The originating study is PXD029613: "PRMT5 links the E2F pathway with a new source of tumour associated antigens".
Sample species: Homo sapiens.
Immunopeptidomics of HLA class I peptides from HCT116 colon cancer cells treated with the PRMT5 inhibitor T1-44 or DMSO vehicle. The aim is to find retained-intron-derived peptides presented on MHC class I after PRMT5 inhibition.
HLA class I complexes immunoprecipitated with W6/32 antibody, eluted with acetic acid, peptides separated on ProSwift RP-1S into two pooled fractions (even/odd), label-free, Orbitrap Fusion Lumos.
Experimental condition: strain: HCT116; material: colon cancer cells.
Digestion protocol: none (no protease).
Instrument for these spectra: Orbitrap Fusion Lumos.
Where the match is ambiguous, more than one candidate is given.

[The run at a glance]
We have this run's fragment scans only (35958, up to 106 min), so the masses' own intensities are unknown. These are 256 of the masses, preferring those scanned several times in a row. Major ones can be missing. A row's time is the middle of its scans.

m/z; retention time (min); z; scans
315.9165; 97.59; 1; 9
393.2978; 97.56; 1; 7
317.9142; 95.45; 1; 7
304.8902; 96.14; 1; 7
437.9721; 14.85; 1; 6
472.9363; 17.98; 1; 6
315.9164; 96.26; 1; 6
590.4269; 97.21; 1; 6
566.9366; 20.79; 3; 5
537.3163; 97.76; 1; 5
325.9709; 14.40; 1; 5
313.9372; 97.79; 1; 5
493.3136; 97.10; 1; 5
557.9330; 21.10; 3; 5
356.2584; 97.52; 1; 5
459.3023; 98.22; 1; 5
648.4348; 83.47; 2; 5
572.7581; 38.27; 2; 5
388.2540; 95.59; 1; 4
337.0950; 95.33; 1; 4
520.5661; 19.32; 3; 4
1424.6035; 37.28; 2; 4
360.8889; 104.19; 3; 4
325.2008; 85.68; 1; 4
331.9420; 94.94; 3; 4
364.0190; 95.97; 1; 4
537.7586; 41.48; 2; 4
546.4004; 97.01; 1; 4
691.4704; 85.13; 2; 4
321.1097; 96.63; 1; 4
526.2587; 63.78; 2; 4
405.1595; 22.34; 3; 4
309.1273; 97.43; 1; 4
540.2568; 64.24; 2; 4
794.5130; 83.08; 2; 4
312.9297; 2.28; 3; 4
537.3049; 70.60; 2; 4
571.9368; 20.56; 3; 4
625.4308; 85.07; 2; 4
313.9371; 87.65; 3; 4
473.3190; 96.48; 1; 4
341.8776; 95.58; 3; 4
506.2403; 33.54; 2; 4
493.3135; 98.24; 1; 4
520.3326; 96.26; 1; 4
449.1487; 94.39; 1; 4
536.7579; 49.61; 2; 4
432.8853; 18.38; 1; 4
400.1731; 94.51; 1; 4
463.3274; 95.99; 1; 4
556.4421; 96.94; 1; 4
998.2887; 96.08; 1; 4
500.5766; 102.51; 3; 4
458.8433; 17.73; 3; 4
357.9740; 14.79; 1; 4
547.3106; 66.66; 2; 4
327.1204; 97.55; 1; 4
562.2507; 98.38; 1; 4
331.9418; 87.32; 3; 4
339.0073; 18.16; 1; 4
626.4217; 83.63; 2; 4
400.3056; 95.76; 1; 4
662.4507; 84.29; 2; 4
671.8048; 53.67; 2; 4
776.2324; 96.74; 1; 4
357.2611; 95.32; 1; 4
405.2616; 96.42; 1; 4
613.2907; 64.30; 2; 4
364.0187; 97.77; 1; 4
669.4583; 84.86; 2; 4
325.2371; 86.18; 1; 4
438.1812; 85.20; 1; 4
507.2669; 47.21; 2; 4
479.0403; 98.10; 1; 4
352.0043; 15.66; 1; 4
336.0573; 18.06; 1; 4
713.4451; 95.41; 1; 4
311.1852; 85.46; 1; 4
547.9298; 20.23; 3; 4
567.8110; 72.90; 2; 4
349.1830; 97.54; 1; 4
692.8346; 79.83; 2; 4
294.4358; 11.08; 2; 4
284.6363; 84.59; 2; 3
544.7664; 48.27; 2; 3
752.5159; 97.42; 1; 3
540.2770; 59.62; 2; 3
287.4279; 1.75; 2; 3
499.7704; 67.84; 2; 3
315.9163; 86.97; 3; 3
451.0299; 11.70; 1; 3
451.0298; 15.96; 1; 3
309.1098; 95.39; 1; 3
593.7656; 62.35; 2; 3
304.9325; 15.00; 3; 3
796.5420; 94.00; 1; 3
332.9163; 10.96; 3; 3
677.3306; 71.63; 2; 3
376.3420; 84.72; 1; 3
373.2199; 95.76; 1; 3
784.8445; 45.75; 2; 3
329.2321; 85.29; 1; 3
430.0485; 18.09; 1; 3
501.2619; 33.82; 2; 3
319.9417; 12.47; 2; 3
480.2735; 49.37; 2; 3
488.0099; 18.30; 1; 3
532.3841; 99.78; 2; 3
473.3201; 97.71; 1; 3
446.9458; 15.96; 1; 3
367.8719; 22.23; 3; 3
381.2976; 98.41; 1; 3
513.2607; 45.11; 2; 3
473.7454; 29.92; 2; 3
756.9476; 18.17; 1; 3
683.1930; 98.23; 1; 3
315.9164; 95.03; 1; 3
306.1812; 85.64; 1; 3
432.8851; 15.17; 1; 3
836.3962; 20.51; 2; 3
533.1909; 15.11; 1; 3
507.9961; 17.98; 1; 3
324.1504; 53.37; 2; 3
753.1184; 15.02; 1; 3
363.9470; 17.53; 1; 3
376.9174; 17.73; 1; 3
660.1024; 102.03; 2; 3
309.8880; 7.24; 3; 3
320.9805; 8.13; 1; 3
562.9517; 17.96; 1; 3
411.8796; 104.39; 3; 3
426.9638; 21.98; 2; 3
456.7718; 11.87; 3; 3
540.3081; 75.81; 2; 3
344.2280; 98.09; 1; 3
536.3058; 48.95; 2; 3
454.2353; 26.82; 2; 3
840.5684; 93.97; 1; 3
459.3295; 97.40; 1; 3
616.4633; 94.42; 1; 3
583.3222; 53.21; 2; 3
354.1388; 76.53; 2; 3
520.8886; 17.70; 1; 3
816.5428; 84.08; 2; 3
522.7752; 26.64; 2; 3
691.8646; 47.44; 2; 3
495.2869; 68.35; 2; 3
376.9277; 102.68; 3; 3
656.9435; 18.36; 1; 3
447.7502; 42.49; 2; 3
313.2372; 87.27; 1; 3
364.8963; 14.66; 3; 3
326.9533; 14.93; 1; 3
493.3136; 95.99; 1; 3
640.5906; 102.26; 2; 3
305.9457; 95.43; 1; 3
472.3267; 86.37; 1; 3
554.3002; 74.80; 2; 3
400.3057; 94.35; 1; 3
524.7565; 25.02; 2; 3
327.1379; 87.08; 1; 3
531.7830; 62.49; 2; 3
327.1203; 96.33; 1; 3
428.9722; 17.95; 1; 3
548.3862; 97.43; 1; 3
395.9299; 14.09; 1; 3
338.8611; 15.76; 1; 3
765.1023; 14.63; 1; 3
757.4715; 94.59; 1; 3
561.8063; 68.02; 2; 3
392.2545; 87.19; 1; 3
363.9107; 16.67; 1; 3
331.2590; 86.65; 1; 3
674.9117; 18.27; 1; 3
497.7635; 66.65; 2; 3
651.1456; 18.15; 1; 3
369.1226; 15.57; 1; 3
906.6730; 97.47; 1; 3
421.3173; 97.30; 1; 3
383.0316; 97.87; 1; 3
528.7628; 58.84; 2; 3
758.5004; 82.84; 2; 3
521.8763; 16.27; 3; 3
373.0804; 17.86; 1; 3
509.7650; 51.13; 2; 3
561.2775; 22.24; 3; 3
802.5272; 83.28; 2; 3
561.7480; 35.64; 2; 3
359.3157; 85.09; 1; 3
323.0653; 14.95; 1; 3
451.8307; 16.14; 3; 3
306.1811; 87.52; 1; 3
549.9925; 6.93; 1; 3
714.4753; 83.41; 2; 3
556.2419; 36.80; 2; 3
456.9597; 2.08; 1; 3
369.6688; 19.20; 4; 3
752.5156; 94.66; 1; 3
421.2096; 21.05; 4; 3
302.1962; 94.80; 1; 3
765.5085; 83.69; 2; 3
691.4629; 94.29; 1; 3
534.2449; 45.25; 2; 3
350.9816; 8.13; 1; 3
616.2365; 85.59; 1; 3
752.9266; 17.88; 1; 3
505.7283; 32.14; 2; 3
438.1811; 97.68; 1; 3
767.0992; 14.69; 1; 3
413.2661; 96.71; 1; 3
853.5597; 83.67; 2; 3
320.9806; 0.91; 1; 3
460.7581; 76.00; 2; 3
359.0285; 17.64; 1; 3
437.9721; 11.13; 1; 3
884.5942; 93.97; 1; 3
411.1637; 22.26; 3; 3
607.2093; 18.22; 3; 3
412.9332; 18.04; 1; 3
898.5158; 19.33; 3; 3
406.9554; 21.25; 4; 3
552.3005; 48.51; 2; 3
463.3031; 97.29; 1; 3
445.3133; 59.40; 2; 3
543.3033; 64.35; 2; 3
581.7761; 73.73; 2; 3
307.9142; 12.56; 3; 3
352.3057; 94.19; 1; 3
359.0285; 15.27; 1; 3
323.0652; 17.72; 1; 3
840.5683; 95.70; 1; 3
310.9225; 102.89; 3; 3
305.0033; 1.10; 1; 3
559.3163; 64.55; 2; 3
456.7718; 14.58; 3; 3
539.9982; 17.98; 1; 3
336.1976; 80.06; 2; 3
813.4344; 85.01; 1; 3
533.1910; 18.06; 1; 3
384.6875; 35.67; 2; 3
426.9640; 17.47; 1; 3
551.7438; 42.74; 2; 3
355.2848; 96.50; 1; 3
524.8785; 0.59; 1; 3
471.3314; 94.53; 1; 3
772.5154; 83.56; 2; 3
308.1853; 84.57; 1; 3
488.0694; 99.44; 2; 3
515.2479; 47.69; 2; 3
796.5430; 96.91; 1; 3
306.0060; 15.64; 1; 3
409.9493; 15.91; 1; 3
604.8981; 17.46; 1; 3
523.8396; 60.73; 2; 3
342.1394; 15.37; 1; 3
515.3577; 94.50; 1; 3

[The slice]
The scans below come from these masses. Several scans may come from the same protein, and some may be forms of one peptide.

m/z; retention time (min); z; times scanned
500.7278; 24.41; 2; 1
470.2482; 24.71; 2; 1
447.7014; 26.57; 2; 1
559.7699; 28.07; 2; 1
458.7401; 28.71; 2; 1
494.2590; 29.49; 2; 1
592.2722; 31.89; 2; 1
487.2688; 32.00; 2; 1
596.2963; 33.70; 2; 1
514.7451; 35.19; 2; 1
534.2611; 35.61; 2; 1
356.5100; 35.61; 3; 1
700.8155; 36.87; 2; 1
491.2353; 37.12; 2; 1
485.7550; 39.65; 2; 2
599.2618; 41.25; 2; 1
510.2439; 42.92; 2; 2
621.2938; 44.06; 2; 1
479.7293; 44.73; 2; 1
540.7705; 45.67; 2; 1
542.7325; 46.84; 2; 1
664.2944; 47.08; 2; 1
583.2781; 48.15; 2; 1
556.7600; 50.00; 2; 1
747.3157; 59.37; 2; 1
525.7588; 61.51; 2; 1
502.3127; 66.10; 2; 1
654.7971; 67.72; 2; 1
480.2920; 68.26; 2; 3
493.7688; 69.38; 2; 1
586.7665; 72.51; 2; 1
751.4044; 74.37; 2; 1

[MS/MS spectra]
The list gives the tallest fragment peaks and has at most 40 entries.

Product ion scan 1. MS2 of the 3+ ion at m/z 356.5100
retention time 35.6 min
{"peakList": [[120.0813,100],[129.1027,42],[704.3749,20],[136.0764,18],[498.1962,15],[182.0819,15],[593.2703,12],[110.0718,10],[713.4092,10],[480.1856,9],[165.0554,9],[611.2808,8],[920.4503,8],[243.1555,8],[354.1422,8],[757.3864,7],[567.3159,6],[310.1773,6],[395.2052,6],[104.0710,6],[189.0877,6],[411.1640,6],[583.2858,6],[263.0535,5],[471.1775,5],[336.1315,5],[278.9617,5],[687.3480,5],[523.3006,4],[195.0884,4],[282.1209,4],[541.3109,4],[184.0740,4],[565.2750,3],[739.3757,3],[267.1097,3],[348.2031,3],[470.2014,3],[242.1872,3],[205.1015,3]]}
Interpretation: FSEHGSLKY 99%
Interpreted peaks:
imm(H): 110.0718
imm(F): 120.0813
imm(Y): 136.0764
y_1: 182.0819
int HG: 195.0884
int LK: 242.1872
int EH: 267.1097
int HGS: 282.1209
y_2: 310.1773
int SEH-H2O: 336.1315
int SEH: 354.1422
int HGSL: 395.2052
int SEHG: 411.1640
y_5: 567.3159
y_6-NH3: 687.3480
y_6: 704.3749
y_8: 920.4503

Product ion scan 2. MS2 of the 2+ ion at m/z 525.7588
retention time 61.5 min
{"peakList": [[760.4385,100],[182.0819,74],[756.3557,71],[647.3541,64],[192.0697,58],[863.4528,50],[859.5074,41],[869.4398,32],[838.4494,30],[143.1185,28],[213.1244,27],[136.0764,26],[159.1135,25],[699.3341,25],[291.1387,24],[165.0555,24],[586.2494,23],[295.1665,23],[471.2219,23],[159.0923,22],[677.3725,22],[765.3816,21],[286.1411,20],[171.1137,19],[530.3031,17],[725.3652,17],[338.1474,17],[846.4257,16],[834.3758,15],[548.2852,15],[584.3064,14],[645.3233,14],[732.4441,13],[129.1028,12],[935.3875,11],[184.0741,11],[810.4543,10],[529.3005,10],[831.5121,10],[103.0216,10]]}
Interpretation: AVDPTSGQLY 90%
Interpreted peaks:
imm(Y): 136.0764
a_2: 143.1185
b_2: 171.1137
y_1: 182.0819
b_3: 286.1411
y_2: 295.1665
int PTSGQ: 471.2219
int PTSGQL: 584.3064
b_8: 756.3557
y_7: 765.3816
b_9: 869.4398

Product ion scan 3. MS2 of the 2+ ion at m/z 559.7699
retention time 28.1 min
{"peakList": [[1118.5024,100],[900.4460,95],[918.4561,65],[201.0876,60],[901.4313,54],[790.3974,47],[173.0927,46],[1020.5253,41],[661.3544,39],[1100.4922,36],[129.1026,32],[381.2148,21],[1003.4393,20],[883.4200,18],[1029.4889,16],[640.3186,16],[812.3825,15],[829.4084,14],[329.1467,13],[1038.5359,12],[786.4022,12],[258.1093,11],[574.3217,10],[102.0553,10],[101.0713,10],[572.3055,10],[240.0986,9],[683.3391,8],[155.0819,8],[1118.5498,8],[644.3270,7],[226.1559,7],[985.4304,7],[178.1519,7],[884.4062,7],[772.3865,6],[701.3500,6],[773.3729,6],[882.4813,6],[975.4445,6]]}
Interpretation: AEQESKLNEA 99%
Interpreted peaks:
imm(Q): 101.0713
imm(E): 102.0553
a_2: 173.0927
b_2: 201.0876
int EQ-H2O: 240.0986
int EQ: 258.1093
b_3: 329.1467
y_5: 574.3217
y_6-NH3: 644.3270
y_6: 661.3544
y_7-H2O: 772.3865
y_7-NH3: 773.3729
b_7: 786.4022
y_7: 790.3974
b_8-NH3: 883.4200
b_8: 900.4460
y_8-NH3: 901.4313
y_8: 918.4561
b_9: 1029.4889

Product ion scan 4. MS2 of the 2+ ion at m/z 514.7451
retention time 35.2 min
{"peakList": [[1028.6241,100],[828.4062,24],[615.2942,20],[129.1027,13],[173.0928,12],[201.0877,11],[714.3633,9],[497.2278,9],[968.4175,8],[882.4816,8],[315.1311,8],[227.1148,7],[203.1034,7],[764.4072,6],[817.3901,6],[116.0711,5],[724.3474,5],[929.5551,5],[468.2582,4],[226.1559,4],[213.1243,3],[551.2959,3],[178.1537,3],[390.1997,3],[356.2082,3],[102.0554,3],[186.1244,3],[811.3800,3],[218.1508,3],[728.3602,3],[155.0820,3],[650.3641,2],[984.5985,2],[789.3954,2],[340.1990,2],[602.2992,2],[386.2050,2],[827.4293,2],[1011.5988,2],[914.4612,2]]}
Interpretation: AENVM[+15.9949]QIHA 99%
Interpreted peaks:
imm(E): 102.0554
a_2: 173.0928
b_2: 201.0877
y_2: 227.1148
b_3: 315.1311
y_3: 340.1990
y_4: 468.2582
y_5-CH4SO: 551.2959
y_5: 615.2942
y_6-CH4SO: 650.3641
y_6: 714.3633
y_7-CH4SO: 764.4072
y_7-NH3: 811.3800
y_7: 828.4062

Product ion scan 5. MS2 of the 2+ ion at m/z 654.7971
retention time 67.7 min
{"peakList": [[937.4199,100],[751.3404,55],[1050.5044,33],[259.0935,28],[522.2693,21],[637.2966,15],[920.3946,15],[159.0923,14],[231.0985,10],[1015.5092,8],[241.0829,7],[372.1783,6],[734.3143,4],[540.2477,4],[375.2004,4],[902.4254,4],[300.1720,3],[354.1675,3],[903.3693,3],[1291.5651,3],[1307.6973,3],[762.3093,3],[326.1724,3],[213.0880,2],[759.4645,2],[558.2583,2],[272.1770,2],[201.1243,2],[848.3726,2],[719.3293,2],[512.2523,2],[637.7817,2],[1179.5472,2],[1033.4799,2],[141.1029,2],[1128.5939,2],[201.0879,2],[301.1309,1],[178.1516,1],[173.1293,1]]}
Interpretation: EEIWNDFREA 99%
Interpreted peaks:
imm(W): 159.0923
y_2-H2O: 201.0879
a_2: 231.0985
b_2-H2O: 241.0829
b_2: 259.0935
int IW-CO: 272.1770
int IW: 300.1720
int WN: 301.1309
b_3-H2O: 354.1675
b_3: 372.1783
y_3: 375.2004
y_4: 522.2693
b_4-H2O: 540.2477
b_4: 558.2583
y_5: 637.2966
y_6-NH3: 734.3143
y_6: 751.3404
y_7-NH3: 920.3946
y_7: 937.4199
y_8-NH3: 1033.4799
y_8: 1050.5044
y_9: 1179.5472

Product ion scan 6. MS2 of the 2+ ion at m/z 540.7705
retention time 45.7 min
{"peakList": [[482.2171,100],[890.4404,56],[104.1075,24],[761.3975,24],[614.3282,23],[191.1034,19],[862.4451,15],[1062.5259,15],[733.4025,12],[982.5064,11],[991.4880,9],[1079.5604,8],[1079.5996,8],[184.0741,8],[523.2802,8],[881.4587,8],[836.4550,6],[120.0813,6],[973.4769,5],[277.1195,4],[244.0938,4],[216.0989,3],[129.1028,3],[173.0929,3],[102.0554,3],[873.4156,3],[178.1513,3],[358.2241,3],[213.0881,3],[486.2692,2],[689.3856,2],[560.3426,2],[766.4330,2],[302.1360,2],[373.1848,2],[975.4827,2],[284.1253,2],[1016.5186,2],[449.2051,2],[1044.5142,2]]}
Interpretation: SERLQFETA 99%
Interpreted peaks:
imm(E): 102.0554
imm(F): 120.0813
y_2-H2O: 173.0929
y_2: 191.1034
y_3-H2O: 302.1360
b_3: 373.1848
y_4-H2O: 449.2051
b_4: 486.2692
b_5: 614.3282
a_6: 733.4025
b_6: 761.3975
a_7: 862.4451
b_7-NH3: 873.4156
b_7: 890.4404
b_8-H2O: 973.4769
b_8: 991.4880

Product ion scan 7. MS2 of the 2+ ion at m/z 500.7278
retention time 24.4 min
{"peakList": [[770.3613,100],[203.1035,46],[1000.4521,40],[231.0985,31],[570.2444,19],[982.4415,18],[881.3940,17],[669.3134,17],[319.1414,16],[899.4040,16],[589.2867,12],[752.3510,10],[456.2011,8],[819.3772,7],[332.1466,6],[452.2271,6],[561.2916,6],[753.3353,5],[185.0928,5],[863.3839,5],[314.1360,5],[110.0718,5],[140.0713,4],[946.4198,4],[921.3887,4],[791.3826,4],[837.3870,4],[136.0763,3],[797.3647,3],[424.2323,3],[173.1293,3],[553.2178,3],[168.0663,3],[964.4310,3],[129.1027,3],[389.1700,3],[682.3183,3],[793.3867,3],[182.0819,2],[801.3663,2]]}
Interpretation: TETVNHHY 99%
Interpreted peaks:
imm(H): 110.0718
imm(Y): 136.0763
y_1: 182.0819
a_2: 203.1035
b_2: 231.0985
b_3-H2O: 314.1360
y_2: 319.1414
b_3: 332.1466
int NHH: 389.1700
int TVNH: 452.2271
y_3: 456.2011
y_4-NH3: 553.2178
y_4: 570.2444
y_5: 669.3134
b_6: 682.3183
y_6-H2O: 752.3510
y_6-NH3: 753.3353
y_6: 770.3613
a_7: 791.3826
b_7-H2O: 801.3663
b_7: 819.3772
y_7-H2O: 881.3940
y_7: 899.4040
precursor: 1000.4521

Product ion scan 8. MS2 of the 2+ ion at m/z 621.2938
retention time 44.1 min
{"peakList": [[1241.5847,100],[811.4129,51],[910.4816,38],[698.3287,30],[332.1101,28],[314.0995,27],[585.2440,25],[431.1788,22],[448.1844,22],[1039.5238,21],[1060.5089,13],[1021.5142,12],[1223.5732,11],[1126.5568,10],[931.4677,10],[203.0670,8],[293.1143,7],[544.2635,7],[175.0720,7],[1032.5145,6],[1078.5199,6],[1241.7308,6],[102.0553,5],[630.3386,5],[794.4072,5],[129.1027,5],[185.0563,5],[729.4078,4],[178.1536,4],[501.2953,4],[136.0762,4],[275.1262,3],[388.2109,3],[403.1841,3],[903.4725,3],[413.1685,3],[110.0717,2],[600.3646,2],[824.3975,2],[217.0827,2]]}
Interpretation: DSEVILHHEY 99%
Interpreted peaks:
imm(E): 102.0553
imm(H): 110.0717
imm(Y): 136.0762
a_2: 175.0720
b_2-H2O: 185.0563
b_2: 203.0670
int SE: 217.0827
int HH: 275.1262
y_2-H2O: 293.1143
b_3-H2O: 314.0995
b_3: 332.1101
int LHH: 388.2109
a_4: 403.1841
b_4-H2O: 413.1685
b_4: 431.1788
y_3: 448.1844
int ILHH: 501.2953
b_5: 544.2635
y_4: 585.2440
y_5: 698.3287
b_7: 794.4072
y_6: 811.4129
a_8: 903.4725
y_7: 910.4816
b_8: 931.4677
y_8-H2O: 1021.5142
a_9: 1032.5145
y_8: 1039.5238
b_9: 1060.5089
y_9: 1126.5568
precursor: 1241.5847

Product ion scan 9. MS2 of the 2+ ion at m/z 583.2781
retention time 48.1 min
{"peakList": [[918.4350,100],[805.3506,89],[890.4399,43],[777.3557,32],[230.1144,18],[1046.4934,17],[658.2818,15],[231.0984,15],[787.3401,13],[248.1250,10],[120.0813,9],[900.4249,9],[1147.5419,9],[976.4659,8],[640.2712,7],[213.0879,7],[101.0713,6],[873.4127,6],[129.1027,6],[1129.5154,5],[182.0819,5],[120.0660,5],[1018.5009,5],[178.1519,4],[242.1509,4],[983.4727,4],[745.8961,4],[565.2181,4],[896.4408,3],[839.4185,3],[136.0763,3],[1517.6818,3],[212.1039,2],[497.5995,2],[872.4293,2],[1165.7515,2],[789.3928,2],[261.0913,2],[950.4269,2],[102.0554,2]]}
Interpretation: EERENFLQT 99%
Interpreted peaks:
imm(Q): 101.0713
a_1: 102.0554
y_1: 120.0660
imm(F): 120.0813
y_2-H2O: 230.1144
a_2: 231.0984
int LQ: 242.1509
y_2: 248.1250
b_5-H2O: 640.2712
b_5: 658.2818
a_6: 777.3557
b_6-H2O: 787.3401
b_6: 805.3506
y_7-NH3: 890.4399
b_7-H2O: 900.4249
b_7: 918.4350
y_8-H2O: 1018.5009
b_8: 1046.4934

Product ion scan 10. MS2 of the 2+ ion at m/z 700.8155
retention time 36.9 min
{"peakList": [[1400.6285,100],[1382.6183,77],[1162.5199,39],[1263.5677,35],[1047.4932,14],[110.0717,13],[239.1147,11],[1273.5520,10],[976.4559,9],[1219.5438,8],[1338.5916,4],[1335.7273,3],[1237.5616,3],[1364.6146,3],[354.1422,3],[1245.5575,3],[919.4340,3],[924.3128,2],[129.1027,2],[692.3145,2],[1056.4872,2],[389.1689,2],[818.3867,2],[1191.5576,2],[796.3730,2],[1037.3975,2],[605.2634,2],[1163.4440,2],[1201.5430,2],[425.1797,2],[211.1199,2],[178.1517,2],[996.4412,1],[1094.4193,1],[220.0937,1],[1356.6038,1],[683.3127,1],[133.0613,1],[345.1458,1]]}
Interpretation: HTDAGTGRPYYY 99%
Interpreted peaks:
imm(H): 110.0717
a_2: 211.1199
b_2: 239.1147
y_2: 345.1458
b_3: 354.1422
b_4: 425.1797
y_4: 605.2634
b_8: 796.3730
y_6: 818.3867
y_7: 919.4340
y_8: 976.4559
y_9: 1047.4932
b_10: 1056.4872
y_10: 1162.5199
a_11: 1191.5576
b_11-H2O: 1201.5430
b_11: 1219.5438
y_11-H2O: 1245.5575
y_11: 1263.5677
precursor: 1400.6285

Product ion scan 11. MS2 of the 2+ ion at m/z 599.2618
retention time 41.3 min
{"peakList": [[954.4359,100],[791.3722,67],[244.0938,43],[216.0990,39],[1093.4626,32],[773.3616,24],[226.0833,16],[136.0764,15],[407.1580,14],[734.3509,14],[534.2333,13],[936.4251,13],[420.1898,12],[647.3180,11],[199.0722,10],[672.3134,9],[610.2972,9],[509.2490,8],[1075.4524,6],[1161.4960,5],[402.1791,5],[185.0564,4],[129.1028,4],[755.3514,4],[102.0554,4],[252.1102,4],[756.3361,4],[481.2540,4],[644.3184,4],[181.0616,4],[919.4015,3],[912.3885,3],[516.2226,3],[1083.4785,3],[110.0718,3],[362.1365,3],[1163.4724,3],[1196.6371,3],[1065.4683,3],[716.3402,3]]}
Interpretation: NEYGSINHTY 99%
Interpreted peaks:
imm(E): 102.0554
imm(H): 110.0718
imm(Y): 136.0764
a_2: 216.0990
b_2-H2O: 226.0833
b_2: 244.0938
int NH: 252.1102
y_3-H2O: 402.1791
b_3: 407.1580
y_3: 420.1898
y_4-H2O: 516.2226
y_4: 534.2333
y_5: 647.3180
y_6-H2O: 716.3402
y_6: 734.3509
y_7-H2O: 773.3616
y_7: 791.3722
y_8-H2O: 936.4251
y_8: 954.4359
y_9-H2O: 1065.4683
y_9: 1083.4785

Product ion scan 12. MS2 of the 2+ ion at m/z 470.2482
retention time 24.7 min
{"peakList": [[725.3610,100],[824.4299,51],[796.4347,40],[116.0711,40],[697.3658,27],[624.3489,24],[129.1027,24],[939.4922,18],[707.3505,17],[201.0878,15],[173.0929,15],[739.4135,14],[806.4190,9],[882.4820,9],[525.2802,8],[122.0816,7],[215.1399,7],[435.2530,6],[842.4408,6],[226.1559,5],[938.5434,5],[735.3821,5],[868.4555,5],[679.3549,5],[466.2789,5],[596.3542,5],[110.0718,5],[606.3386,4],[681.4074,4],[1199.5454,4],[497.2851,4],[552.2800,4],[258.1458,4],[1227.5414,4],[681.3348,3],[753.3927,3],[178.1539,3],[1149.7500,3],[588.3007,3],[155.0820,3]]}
Interpretation: AEGTKTHVP 99%
Interpreted peaks:
imm(H): 110.0718
y_1: 116.0711
a_2: 173.0929
b_2: 201.0878
y_2: 215.1399
int KTHV: 466.2789
b_6: 588.3007
a_7: 697.3658
b_7-H2O: 707.3505
b_7: 725.3610
y_7: 739.4135
a_8: 796.4347
b_8-H2O: 806.4190
b_8: 824.4299
y_8: 868.4555
precursor: 939.4922

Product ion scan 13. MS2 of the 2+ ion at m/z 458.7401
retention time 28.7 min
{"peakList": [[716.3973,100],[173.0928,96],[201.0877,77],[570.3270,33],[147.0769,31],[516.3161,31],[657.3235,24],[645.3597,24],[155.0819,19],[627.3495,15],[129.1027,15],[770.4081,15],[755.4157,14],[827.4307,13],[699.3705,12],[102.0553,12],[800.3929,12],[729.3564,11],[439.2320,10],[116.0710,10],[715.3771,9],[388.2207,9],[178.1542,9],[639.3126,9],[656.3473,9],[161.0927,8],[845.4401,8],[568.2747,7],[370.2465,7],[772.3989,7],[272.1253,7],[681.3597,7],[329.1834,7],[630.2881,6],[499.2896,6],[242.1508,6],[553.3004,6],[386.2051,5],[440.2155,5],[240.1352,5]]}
Interpretation: AEAEKQLGA 60%; else AEAEKQLQ 35%
Different peptides fit this precursor.
Interpreted peaks, taking the likeliest candidate:
imm(E): 102.0553
y_2: 147.0769
a_2: 173.0928
b_2: 201.0877
y_3-H2O: 242.1508
b_3: 272.1253
int AEK: 329.1834
int KQL: 370.2465
int EKQ: 386.2051
y_4: 388.2207
y_5-NH3: 499.2896
y_5: 516.3161
y_6-H2O: 627.3495
b_6-H2O: 639.3126
y_6: 645.3597
b_6: 657.3235
y_7-NH3: 699.3705
y_7: 716.3973
b_7: 770.4081
b_8: 827.4307
y_8: 845.4401

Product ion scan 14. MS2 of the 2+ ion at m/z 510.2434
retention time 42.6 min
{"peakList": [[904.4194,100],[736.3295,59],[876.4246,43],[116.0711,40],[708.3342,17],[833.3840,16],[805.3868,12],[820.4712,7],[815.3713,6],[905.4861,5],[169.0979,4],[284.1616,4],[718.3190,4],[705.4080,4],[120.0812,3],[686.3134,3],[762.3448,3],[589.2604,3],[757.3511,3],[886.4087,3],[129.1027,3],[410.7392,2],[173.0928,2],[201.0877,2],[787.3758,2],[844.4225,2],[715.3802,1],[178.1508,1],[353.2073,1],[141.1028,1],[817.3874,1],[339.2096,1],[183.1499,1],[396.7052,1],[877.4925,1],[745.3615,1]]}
Interpretation: SERESFPAP 90%
Interpreted peaks:
y_1: 116.0711
imm(F): 120.0812
y_2-H2O: 169.0979
y_3: 284.1616
b_5: 589.2604
a_6: 708.3342
b_6-H2O: 718.3190
b_6: 736.3295
a_7: 805.3868
b_7-H2O: 815.3713
b_7: 833.3840
a_8: 876.4246
b_8-H2O: 886.4087
b_8: 904.4194

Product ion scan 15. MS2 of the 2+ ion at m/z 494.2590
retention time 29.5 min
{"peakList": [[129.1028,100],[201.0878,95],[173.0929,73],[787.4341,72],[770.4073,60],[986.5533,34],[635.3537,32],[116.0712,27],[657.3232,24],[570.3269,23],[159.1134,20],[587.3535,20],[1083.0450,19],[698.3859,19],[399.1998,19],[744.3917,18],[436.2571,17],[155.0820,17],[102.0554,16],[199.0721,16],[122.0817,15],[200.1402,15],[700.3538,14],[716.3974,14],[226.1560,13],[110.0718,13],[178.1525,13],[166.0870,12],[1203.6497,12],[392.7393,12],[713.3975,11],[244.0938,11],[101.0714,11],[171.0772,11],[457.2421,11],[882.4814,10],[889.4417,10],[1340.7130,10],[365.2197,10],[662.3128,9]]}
Interpretation: AEAEKQLGAA 99%
Interpreted peaks:
imm(Q): 101.0714
imm(E): 102.0554
a_2: 173.0929
b_2: 201.0878
int AEKQ: 457.2421
y_6-NH3: 570.3269
y_6: 587.3535
b_6: 657.3232
y_7-H2O: 698.3859
y_7: 716.3974
b_7: 770.4073
y_8: 787.4341

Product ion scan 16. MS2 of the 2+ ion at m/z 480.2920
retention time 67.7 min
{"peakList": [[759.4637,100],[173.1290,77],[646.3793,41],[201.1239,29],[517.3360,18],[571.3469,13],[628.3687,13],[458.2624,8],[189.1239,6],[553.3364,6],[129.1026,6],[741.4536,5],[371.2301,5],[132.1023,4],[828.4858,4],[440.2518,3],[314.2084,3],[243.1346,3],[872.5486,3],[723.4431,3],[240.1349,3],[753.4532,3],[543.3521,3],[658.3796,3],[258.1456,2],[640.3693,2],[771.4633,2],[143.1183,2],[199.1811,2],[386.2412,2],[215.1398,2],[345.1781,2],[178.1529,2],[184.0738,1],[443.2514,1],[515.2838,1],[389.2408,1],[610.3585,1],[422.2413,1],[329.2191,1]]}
Interpretation: SLLEKSLGL 99%
Interpreted peaks:
y_1: 132.1023
a_2: 173.1290
y_2: 189.1239
b_2: 201.1239
int LE-CO: 215.1398
int EK-H2O: 240.1349
int LE: 243.1346
int EK: 258.1456
b_3: 314.2084
int KSL: 329.2191
int EKS: 345.1781
y_4-H2O: 371.2301
int KSLG: 386.2412
y_4: 389.2408
b_4: 443.2514
int LEKS: 458.2624
y_5: 517.3360
a_5: 543.3521
b_5-H2O: 553.3364
b_5: 571.3469
y_6-H2O: 628.3687
b_6-H2O: 640.3693
y_6: 646.3793
b_6: 658.3796
y_7-H2O: 741.4536
b_7-H2O: 753.4532
y_7: 759.4637
b_7: 771.4633
b_8: 828.4858
y_8: 872.5486

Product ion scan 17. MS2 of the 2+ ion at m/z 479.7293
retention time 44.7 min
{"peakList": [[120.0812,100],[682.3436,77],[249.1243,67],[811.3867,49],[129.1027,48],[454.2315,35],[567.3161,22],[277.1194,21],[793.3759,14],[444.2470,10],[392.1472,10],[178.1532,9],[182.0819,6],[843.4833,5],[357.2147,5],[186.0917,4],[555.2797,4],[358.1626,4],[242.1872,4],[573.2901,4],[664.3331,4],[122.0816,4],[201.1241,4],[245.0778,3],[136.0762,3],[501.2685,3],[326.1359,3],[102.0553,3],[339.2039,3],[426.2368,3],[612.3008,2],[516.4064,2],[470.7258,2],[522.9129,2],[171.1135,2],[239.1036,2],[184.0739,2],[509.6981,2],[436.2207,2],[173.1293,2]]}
Interpretation: FEDIKSGY 99%
Interpreted peaks:
imm(E): 102.0553
imm(F): 120.0812
imm(Y): 136.0762
y_1: 182.0819
y_2: 239.1036
int IK: 242.1872
int ED: 245.0778
a_2: 249.1243
b_2: 277.1194
y_3: 326.1359
int DIK: 357.2147
int EDI: 358.1626
b_3: 392.1472
y_4-H2O: 436.2207
int DIKS: 444.2470
y_4: 454.2315
precursor-H2O++: 470.7258
y_5: 567.3161
y_6-H2O: 664.3331
y_6: 682.3436
y_7-H2O: 793.3759
y_7: 811.3867

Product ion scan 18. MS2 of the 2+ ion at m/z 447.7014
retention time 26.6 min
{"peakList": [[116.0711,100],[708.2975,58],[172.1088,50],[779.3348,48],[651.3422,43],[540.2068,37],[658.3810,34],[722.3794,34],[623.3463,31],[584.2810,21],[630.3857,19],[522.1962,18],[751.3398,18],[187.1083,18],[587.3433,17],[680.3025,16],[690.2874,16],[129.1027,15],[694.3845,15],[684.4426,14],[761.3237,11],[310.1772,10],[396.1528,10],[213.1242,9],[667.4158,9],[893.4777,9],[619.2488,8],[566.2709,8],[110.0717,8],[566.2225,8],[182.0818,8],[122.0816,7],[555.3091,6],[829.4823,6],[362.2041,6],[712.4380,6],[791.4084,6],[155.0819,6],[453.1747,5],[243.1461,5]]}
Interpretation: EEHGSPAAP 99%
Interpreted peaks:
imm(H): 110.0717
y_1: 116.0711
y_2: 187.1083
b_3: 396.1528
b_4: 453.1747
b_5-H2O: 522.1962
b_5: 540.2068
b_6-H2O: 619.2488
a_7: 680.3025
b_7-H2O: 690.2874
b_7: 708.2975
a_8: 751.3398
b_8-H2O: 761.3237
b_8: 779.3348

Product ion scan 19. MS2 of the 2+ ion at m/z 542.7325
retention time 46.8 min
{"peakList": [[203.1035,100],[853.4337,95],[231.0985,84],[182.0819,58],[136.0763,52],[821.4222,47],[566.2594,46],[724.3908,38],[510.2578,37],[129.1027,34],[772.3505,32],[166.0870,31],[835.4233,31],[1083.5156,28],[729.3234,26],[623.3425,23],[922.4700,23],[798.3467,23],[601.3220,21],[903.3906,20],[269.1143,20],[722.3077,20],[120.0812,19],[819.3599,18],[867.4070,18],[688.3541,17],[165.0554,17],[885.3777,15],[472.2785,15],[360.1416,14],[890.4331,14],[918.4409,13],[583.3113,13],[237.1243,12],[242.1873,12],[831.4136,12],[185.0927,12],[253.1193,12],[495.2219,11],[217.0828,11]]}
Interpretation: HEDLAYSSY 99%
Interpreted peaks:
imm(Y): 136.0763
y_1: 182.0819
y_2: 269.1143
b_4: 495.2219
b_5: 566.2594
b_6: 729.3234
b_7-H2O: 798.3467
b_8-H2O: 885.3777
b_8: 903.3906
Likely also present: TEETLKESF [z=2] - y_1 166.0870, b_2 231.0985, y_2 253.1193, b_3 360.1416, y_4 510.2578, y_5 623.3425, y_6 724.3908, b_7 831.4136, y_7 853.4337, b_8 918.4409

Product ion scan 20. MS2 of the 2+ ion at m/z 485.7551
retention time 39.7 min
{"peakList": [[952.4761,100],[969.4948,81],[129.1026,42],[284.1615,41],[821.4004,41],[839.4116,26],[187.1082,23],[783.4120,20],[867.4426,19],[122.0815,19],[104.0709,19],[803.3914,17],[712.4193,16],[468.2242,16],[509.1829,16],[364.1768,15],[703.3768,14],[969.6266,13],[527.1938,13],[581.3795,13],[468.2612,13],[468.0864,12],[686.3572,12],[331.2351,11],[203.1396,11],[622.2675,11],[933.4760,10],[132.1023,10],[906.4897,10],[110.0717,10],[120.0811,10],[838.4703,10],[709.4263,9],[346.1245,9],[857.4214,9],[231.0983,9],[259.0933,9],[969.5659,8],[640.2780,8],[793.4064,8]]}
Interpretation: EEMHIKAI 99%
Interpreted peaks:
imm(H): 110.0717
y_1: 132.1023
y_2: 203.1396
a_2: 231.0983
b_2: 259.0933
y_3: 331.2351
b_4-H2O: 509.1829
b_4: 527.1938
y_5: 581.3795
b_5-H2O: 622.2675
b_5: 640.2780
y_6: 712.4193
b_7-H2O: 821.4004
b_7: 839.4116

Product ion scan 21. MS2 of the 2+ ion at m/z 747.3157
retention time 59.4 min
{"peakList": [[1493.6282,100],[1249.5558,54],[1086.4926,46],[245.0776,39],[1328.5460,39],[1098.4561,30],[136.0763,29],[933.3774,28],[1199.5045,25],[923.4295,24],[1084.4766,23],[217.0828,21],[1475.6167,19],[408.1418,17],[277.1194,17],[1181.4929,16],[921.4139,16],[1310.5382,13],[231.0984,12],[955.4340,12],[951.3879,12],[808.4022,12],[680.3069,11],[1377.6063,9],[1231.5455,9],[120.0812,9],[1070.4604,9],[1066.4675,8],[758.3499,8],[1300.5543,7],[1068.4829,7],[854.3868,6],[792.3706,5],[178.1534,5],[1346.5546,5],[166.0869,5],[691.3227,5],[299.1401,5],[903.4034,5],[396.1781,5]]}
Interpretation: DEYYDKHFTEF 99%
Interpreted peaks:
imm(F): 120.0812
imm(Y): 136.0763
y_1: 166.0869
a_2: 217.0828
int TE: 231.0984
b_2: 245.0776
y_2-H2O: 277.1194
y_3: 396.1781
b_3: 408.1418
y_5: 680.3069
y_6: 808.4022
y_7: 923.4295
b_7-H2O: 933.3774
b_7: 951.3879
y_8-H2O: 1068.4829
a_8: 1070.4604
y_8: 1086.4926
b_8: 1098.4561
b_9-H2O: 1181.4929
b_9: 1199.5045
y_9-H2O: 1231.5455
y_9: 1249.5558
a_10: 1300.5543
b_10-H2O: 1310.5382
b_10: 1328.5460
precursor: 1493.6282

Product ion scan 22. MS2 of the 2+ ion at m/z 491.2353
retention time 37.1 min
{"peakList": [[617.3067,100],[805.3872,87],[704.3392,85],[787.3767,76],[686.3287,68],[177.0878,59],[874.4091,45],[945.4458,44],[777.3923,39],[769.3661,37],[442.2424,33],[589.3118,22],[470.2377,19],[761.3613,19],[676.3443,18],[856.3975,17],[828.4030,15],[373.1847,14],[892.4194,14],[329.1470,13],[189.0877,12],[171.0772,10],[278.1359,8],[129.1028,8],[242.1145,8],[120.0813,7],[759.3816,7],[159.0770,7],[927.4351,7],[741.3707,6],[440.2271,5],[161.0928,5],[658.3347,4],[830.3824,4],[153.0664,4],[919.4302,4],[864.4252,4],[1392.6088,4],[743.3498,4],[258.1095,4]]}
Interpretation: RESPFSTSA 99%
Interpreted peaks:
imm(F): 120.0813
y_2-H2O: 159.0770
int ST-CO: 161.0928
int ST-H2O: 171.0772
y_2: 177.0878
int ST: 189.0877
y_3: 278.1359
b_3: 373.1847
a_4: 442.2424
b_4: 470.2377
a_5: 589.3118
b_5: 617.3067
a_6: 676.3443
b_6-H2O: 686.3287
b_6: 704.3392
a_7: 777.3923
b_7-H2O: 787.3767
b_7: 805.3872
a_8: 864.4252
b_8-H2O: 874.4091
b_8: 892.4194

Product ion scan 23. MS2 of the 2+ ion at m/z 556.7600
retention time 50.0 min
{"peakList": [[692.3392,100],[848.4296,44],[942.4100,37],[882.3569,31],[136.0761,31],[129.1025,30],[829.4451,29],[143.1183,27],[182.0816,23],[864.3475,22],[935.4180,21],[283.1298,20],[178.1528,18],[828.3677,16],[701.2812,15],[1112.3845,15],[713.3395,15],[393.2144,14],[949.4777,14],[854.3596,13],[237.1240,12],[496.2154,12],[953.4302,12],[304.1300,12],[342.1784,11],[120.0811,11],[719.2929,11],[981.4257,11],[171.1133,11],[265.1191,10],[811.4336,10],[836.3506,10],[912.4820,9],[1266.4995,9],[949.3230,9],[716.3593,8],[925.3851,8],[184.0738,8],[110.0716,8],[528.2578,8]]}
Interpretation: GLNDGQWHSV 98%
Interpreted peaks:
imm(H): 110.0716
a_2: 143.1183
b_2: 171.1133
y_3: 342.1784
y_4: 528.2578
y_6: 713.3395
y_7: 828.3677
y_8-NH3: 925.3851
y_8: 942.4100

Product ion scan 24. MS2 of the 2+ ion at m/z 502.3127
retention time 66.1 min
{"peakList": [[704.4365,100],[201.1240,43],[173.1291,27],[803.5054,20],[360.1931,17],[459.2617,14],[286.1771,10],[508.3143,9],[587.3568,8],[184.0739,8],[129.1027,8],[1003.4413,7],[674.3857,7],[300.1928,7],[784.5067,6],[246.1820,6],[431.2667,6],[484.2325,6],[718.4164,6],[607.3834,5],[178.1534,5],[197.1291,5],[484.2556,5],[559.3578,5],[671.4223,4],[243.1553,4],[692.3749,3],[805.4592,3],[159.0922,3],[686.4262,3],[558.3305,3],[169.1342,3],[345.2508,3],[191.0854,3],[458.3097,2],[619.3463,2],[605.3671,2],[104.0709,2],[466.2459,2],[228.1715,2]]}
Interpretation: SLVPVYVKV 99%
Interpreted peaks:
int VP-CO: 169.1342
a_2: 173.1291
int VP: 197.1291
b_2: 201.1240
y_2-H2O: 228.1715
y_2: 246.1820
b_3: 300.1928
y_3: 345.2508
int PVY: 360.1931
int VPVY: 459.2617
y_4: 508.3143
int PVYVK: 587.3568
y_5: 607.3834
y_6: 704.4365
y_7: 803.5054

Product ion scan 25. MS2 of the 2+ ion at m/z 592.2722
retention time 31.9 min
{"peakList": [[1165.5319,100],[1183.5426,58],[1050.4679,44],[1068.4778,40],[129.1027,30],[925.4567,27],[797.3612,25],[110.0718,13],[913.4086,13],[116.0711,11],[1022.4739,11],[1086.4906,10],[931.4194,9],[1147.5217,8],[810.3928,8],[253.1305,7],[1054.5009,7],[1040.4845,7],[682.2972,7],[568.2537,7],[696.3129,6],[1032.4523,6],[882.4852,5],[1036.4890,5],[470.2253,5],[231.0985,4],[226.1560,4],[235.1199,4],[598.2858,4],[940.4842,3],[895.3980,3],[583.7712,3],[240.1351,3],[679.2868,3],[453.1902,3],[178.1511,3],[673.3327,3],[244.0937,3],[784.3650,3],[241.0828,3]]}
Interpretation: EEKTQWEHP 99%
Interpreted peaks:
imm(H): 110.0718
y_1: 116.0711
a_2: 231.0985
y_2-H2O: 235.1199
b_2-H2O: 241.0828
y_2: 253.1305
int WEH: 453.1902
b_4-H2O: 470.2253
y_4: 568.2537
b_5-H2O: 598.2858
y_5-NH3: 679.2868
y_5: 696.3129
b_6-H2O: 784.3650
y_6: 797.3612
b_7-H2O: 913.4086
y_7: 925.4567
b_7: 931.4194
y_8-H2O: 1036.4890
a_8: 1040.4845
b_8-H2O: 1050.4679
y_8: 1054.5009
b_8: 1068.4778
precursor: 1183.5426

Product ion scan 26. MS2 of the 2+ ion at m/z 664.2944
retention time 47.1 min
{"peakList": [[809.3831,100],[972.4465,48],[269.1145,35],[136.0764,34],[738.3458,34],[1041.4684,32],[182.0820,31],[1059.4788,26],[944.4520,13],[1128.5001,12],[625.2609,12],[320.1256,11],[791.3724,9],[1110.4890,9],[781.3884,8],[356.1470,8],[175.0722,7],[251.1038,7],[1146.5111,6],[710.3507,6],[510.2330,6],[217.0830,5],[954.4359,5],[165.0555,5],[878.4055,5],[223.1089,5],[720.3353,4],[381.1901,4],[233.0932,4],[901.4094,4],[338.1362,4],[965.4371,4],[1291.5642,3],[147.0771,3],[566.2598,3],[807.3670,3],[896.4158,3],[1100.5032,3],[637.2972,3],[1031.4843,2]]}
Relative to scan 19, the neutral mass is about 243.12 Da heavier. Shared peaks include that scan's y_1 and y_2. Shifted by that mass: that scan's b_4 to 738.3458 (b_7 here), b_5 to 809.3831 (b_8 here), b_6 to 972.4465 (b_9 here), b_8 to 1146.5111 (b_11 here).
Interpretation: ATAHEDLAYSSY 99%
Interpreted peaks:
imm(Y): 136.0764
int SS-CO: 147.0771
int SS: 175.0722
y_1: 182.0820
y_2-H2O: 251.1038
y_2: 269.1145
y_3-H2O: 338.1362
y_3: 356.1470
b_4: 381.1901
b_5: 510.2330
b_6: 625.2609
a_7: 710.3507
b_7-H2O: 720.3353
b_7: 738.3458
a_8: 781.3884
b_8-H2O: 791.3724
b_8: 809.3831
a_9: 944.4520
b_9-H2O: 954.4359
b_9: 972.4465
a_10: 1031.4843
b_10-H2O: 1041.4684
b_10: 1059.4788
b_11-H2O: 1128.5001
b_11: 1146.5111

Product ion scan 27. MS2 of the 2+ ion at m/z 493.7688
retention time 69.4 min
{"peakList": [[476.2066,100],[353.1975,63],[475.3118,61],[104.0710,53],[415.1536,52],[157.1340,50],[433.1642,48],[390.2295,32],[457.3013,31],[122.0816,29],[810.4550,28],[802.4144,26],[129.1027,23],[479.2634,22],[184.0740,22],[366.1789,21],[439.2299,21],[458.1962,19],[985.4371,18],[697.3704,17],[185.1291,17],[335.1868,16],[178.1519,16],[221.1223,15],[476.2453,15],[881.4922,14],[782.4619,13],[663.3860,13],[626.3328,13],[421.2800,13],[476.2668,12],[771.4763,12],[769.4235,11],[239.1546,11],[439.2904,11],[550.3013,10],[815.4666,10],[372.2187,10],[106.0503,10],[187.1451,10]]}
Interpretation: AIIDHIFAS 85%
Interpreted peaks:
y_1: 106.0503
a_2: 157.1340
b_2: 185.1291
b_5: 550.3013
b_6: 663.3860
a_7: 782.4619
y_7: 802.4144
b_7: 810.4550
b_8: 881.4922

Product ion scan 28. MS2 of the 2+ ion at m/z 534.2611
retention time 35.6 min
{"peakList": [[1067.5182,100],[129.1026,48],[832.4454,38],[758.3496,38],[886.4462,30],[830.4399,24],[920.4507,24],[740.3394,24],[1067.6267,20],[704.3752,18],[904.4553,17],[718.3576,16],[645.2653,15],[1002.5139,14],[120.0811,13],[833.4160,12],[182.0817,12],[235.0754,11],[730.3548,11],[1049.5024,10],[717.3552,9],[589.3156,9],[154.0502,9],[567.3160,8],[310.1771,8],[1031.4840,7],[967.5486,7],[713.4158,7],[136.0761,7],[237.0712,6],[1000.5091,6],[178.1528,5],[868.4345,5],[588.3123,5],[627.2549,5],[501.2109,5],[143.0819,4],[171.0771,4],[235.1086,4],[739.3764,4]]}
Same neutral mass as scan 1, at another charge and at about the same time. The peaks in common include scan 1's y_1, y_2, y_5, y_6 and y_8.
Interpretation: FSEHGSLKY 99%
Interpreted peaks:
imm(F): 120.0811
imm(Y): 136.0761
y_1: 182.0817
b_2: 235.1086
y_2: 310.1771
b_4: 501.2109
y_5: 567.3160
b_6-H2O: 627.2549
b_6: 645.2653
y_6: 704.3752
a_7: 730.3548
b_7-H2O: 740.3394
b_7: 758.3496
y_7: 833.4160
b_8-H2O: 868.4345
b_8: 886.4462
y_8: 920.4507
precursor: 1067.5182

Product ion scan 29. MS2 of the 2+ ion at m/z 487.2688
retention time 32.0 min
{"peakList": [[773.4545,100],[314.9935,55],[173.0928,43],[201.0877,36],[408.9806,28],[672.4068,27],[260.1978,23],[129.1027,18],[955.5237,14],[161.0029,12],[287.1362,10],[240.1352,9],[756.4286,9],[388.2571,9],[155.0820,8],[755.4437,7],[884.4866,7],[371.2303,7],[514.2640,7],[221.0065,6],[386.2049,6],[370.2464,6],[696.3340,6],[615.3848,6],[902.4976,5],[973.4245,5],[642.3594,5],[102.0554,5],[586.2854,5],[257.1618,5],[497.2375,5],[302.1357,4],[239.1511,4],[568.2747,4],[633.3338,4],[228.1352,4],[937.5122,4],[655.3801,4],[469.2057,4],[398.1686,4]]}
Interpretation: AETGQVQKI 99%
Interpreted peaks:
imm(E): 102.0554
a_2: 173.0928
b_2: 201.0877
int QV: 228.1352
int QK: 257.1618
y_2: 260.1978
int TGQ: 287.1362
b_3: 302.1357
y_3-H2O: 370.2464
y_3-NH3: 371.2303
int TGQV: 386.2049
y_3: 388.2571
b_5-H2O: 469.2057
b_6-H2O: 568.2747
b_6: 586.2854
y_5: 615.3848
y_6-NH3: 655.3801
y_6: 672.4068
b_7-H2O: 696.3340
y_7-H2O: 755.4437
y_7-NH3: 756.4286
y_7: 773.4545
y_8-H2O: 884.4866
y_8: 902.4976

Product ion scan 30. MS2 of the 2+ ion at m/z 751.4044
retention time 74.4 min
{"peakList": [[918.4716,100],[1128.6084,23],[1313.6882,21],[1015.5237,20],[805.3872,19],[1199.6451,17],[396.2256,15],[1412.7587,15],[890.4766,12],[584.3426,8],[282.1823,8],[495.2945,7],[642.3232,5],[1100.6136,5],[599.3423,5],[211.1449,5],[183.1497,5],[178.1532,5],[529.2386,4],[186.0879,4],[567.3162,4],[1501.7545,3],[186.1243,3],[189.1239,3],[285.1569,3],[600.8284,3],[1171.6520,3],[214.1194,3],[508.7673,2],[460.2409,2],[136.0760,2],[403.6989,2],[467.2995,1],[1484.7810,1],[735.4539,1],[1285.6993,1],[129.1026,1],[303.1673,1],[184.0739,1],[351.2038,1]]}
Interpretation: REQDIYLPIANVA 99%
Interpreted peaks:
imm(Y): 136.0760
int LP-CO: 183.1497
int AN: 186.0879
int NV-CO: 186.1243
y_2: 189.1239
int LP: 211.1449
int NV: 214.1194
int PIA: 282.1823
y_3-H2O: 285.1569
y_3: 303.1673
int PIAN: 396.2256
int PIANV: 495.2945
b_4: 529.2386
y_6-NH3: 567.3162
y_6: 584.3426
b_5: 642.3232
b_6: 805.3872
a_7: 890.4766
b_7: 918.4716
b_8: 1015.5237
a_9: 1100.6136
b_9: 1128.6084
a_10: 1171.6520
b_10: 1199.6451
a_11: 1285.6993
b_11: 1313.6882
b_12: 1412.7587

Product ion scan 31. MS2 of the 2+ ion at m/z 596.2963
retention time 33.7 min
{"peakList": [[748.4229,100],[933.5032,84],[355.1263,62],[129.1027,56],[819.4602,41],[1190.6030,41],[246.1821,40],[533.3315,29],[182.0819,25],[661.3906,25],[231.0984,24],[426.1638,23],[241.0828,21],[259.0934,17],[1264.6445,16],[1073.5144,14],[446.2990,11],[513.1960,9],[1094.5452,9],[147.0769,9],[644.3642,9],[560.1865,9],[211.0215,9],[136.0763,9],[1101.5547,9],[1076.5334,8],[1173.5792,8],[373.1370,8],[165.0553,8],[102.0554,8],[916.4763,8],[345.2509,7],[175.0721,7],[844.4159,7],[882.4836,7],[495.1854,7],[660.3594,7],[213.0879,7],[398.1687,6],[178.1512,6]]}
Interpretation: EENASQSTVKV 99%
Interpreted peaks:
a_1: 102.0554
a_2: 231.0984
b_2-H2O: 241.0828
y_2: 246.1821
b_2: 259.0934
y_3: 345.2509
b_3-H2O: 355.1263
b_3: 373.1370
b_4-H2O: 426.1638
y_4: 446.2990
b_5-H2O: 513.1960
y_5: 533.3315
y_6-NH3: 644.3642
y_6: 661.3906
y_7: 748.4229
y_8: 819.4602
y_9-NH3: 916.4763
y_9: 933.5032

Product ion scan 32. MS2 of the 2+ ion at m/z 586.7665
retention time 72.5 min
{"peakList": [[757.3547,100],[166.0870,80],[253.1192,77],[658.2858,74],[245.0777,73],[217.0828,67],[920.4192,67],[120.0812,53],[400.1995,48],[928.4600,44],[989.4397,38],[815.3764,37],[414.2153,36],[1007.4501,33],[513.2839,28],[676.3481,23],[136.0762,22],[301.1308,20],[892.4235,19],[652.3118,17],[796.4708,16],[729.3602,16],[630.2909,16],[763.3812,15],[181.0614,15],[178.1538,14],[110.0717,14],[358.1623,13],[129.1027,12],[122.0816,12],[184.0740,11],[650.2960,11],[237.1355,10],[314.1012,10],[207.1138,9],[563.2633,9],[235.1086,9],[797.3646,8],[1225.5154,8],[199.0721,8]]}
Interpretation: DEIYHVYSF 99%
Interpreted peaks:
imm(H): 110.0717
imm(F): 120.0812
imm(Y): 136.0762
y_1: 166.0870
a_2: 217.0828
y_2-H2O: 235.1086
int HV: 237.1355
b_2: 245.0777
y_2: 253.1192
int YH: 301.1308
b_3: 358.1623
int YHV: 400.1995
int IYH: 414.2153
int IYHV: 513.2839
int YHVY: 563.2633
a_5: 630.2909
y_5: 652.3118
b_5: 658.2858
a_6: 729.3602
b_6: 757.3547
y_6-H2O: 797.3646
y_6: 815.3764
a_7: 892.4235
b_7: 920.4192
y_7: 928.4600
b_8-H2O: 989.4397
b_8: 1007.4501

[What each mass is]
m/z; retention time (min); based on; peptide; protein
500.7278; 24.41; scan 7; TETVNHHY; GTF3C2
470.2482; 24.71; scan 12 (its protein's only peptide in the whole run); AEGTKTHVP; KIF5C (rests on one peptide)
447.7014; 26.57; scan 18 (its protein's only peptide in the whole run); EEHGSPAAP; FGFRL1 (rests on one peptide)
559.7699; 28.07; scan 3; AEQESKLNEA; AKAP9
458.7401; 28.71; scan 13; AEAEKQLGA (uncertain); SH3GLB2, if the peptide is right
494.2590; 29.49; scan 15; AEAEKQLGAA; SH3GLB2
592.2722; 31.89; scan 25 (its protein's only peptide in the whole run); EEKTQWEHP; WWOX (rests on one peptide)
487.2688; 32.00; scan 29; AETGQVQKI; CLTC
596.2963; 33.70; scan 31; EENASQSTVKV; ILF2
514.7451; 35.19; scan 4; AENVM[+15.9949]QIHA; HECTD1
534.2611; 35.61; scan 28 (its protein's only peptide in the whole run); FSEHGSLKY; ALDH18A1 (rests on one peptide)
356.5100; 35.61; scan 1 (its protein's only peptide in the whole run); FSEHGSLKY; ALDH18A1 (rests on one peptide)
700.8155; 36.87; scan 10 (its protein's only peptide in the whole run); HTDAGTGRPYYY; ARHGAP27 (rests on one peptide)
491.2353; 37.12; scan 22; RESPFSTSA; XPO1
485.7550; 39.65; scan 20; EEMHIKAI; APPBP2
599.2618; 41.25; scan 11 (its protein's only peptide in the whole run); NEYGSINHTY; FGFR1 (or a close relative) (rests on one peptide)
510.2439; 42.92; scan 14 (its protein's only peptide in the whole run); SERESFPAP; AXL (rests on one peptide)
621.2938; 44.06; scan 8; DSEVILHHEY; SNRNP200
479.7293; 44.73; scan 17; FEDIKSGY; SET (or a close relative)
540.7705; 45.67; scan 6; SERLQFETA; AKAP9
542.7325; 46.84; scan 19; HEDLAYSSY; APPBP2
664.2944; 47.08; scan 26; ATAHEDLAYSSY; APPBP2
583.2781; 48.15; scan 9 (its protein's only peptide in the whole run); EERENFLQT; MRPL1 (rests on one peptide)
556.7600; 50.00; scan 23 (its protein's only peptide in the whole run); GLNDGQWHSV; CNTNAP3B (or a close relative) (rests on one peptide)
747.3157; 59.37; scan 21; DEYYDKHFTEF; ATP6V1A
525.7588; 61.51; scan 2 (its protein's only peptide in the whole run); AVDPTSGQLY; NUP210 (rests on one peptide)
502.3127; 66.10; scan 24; SLVPVYVKV; ADNP2
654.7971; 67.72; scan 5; EEIWNDFREA; METAP2
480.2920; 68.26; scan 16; SLLEKSLGL; EEF1E1
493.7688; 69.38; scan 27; AIIDHIFAS; UHMK1
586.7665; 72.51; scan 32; DEIYHVYSF; NTMT1
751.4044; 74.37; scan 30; REQDIYLPIANVA; NFYB

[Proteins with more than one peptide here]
- Scans 3 and 6: 2 peptides of A-kinase anchor protein 9 (AKAP9, Q99996). These scans cover residues 552-561 and 3534-3542 of its 3907 residues.
- Scans 19, 20 and 26: 3 peptides of Amyloid protein-binding protein 2 (APPBP2, Q92624). These scans cover residues 330-341 and 449-456 of its 585 residues.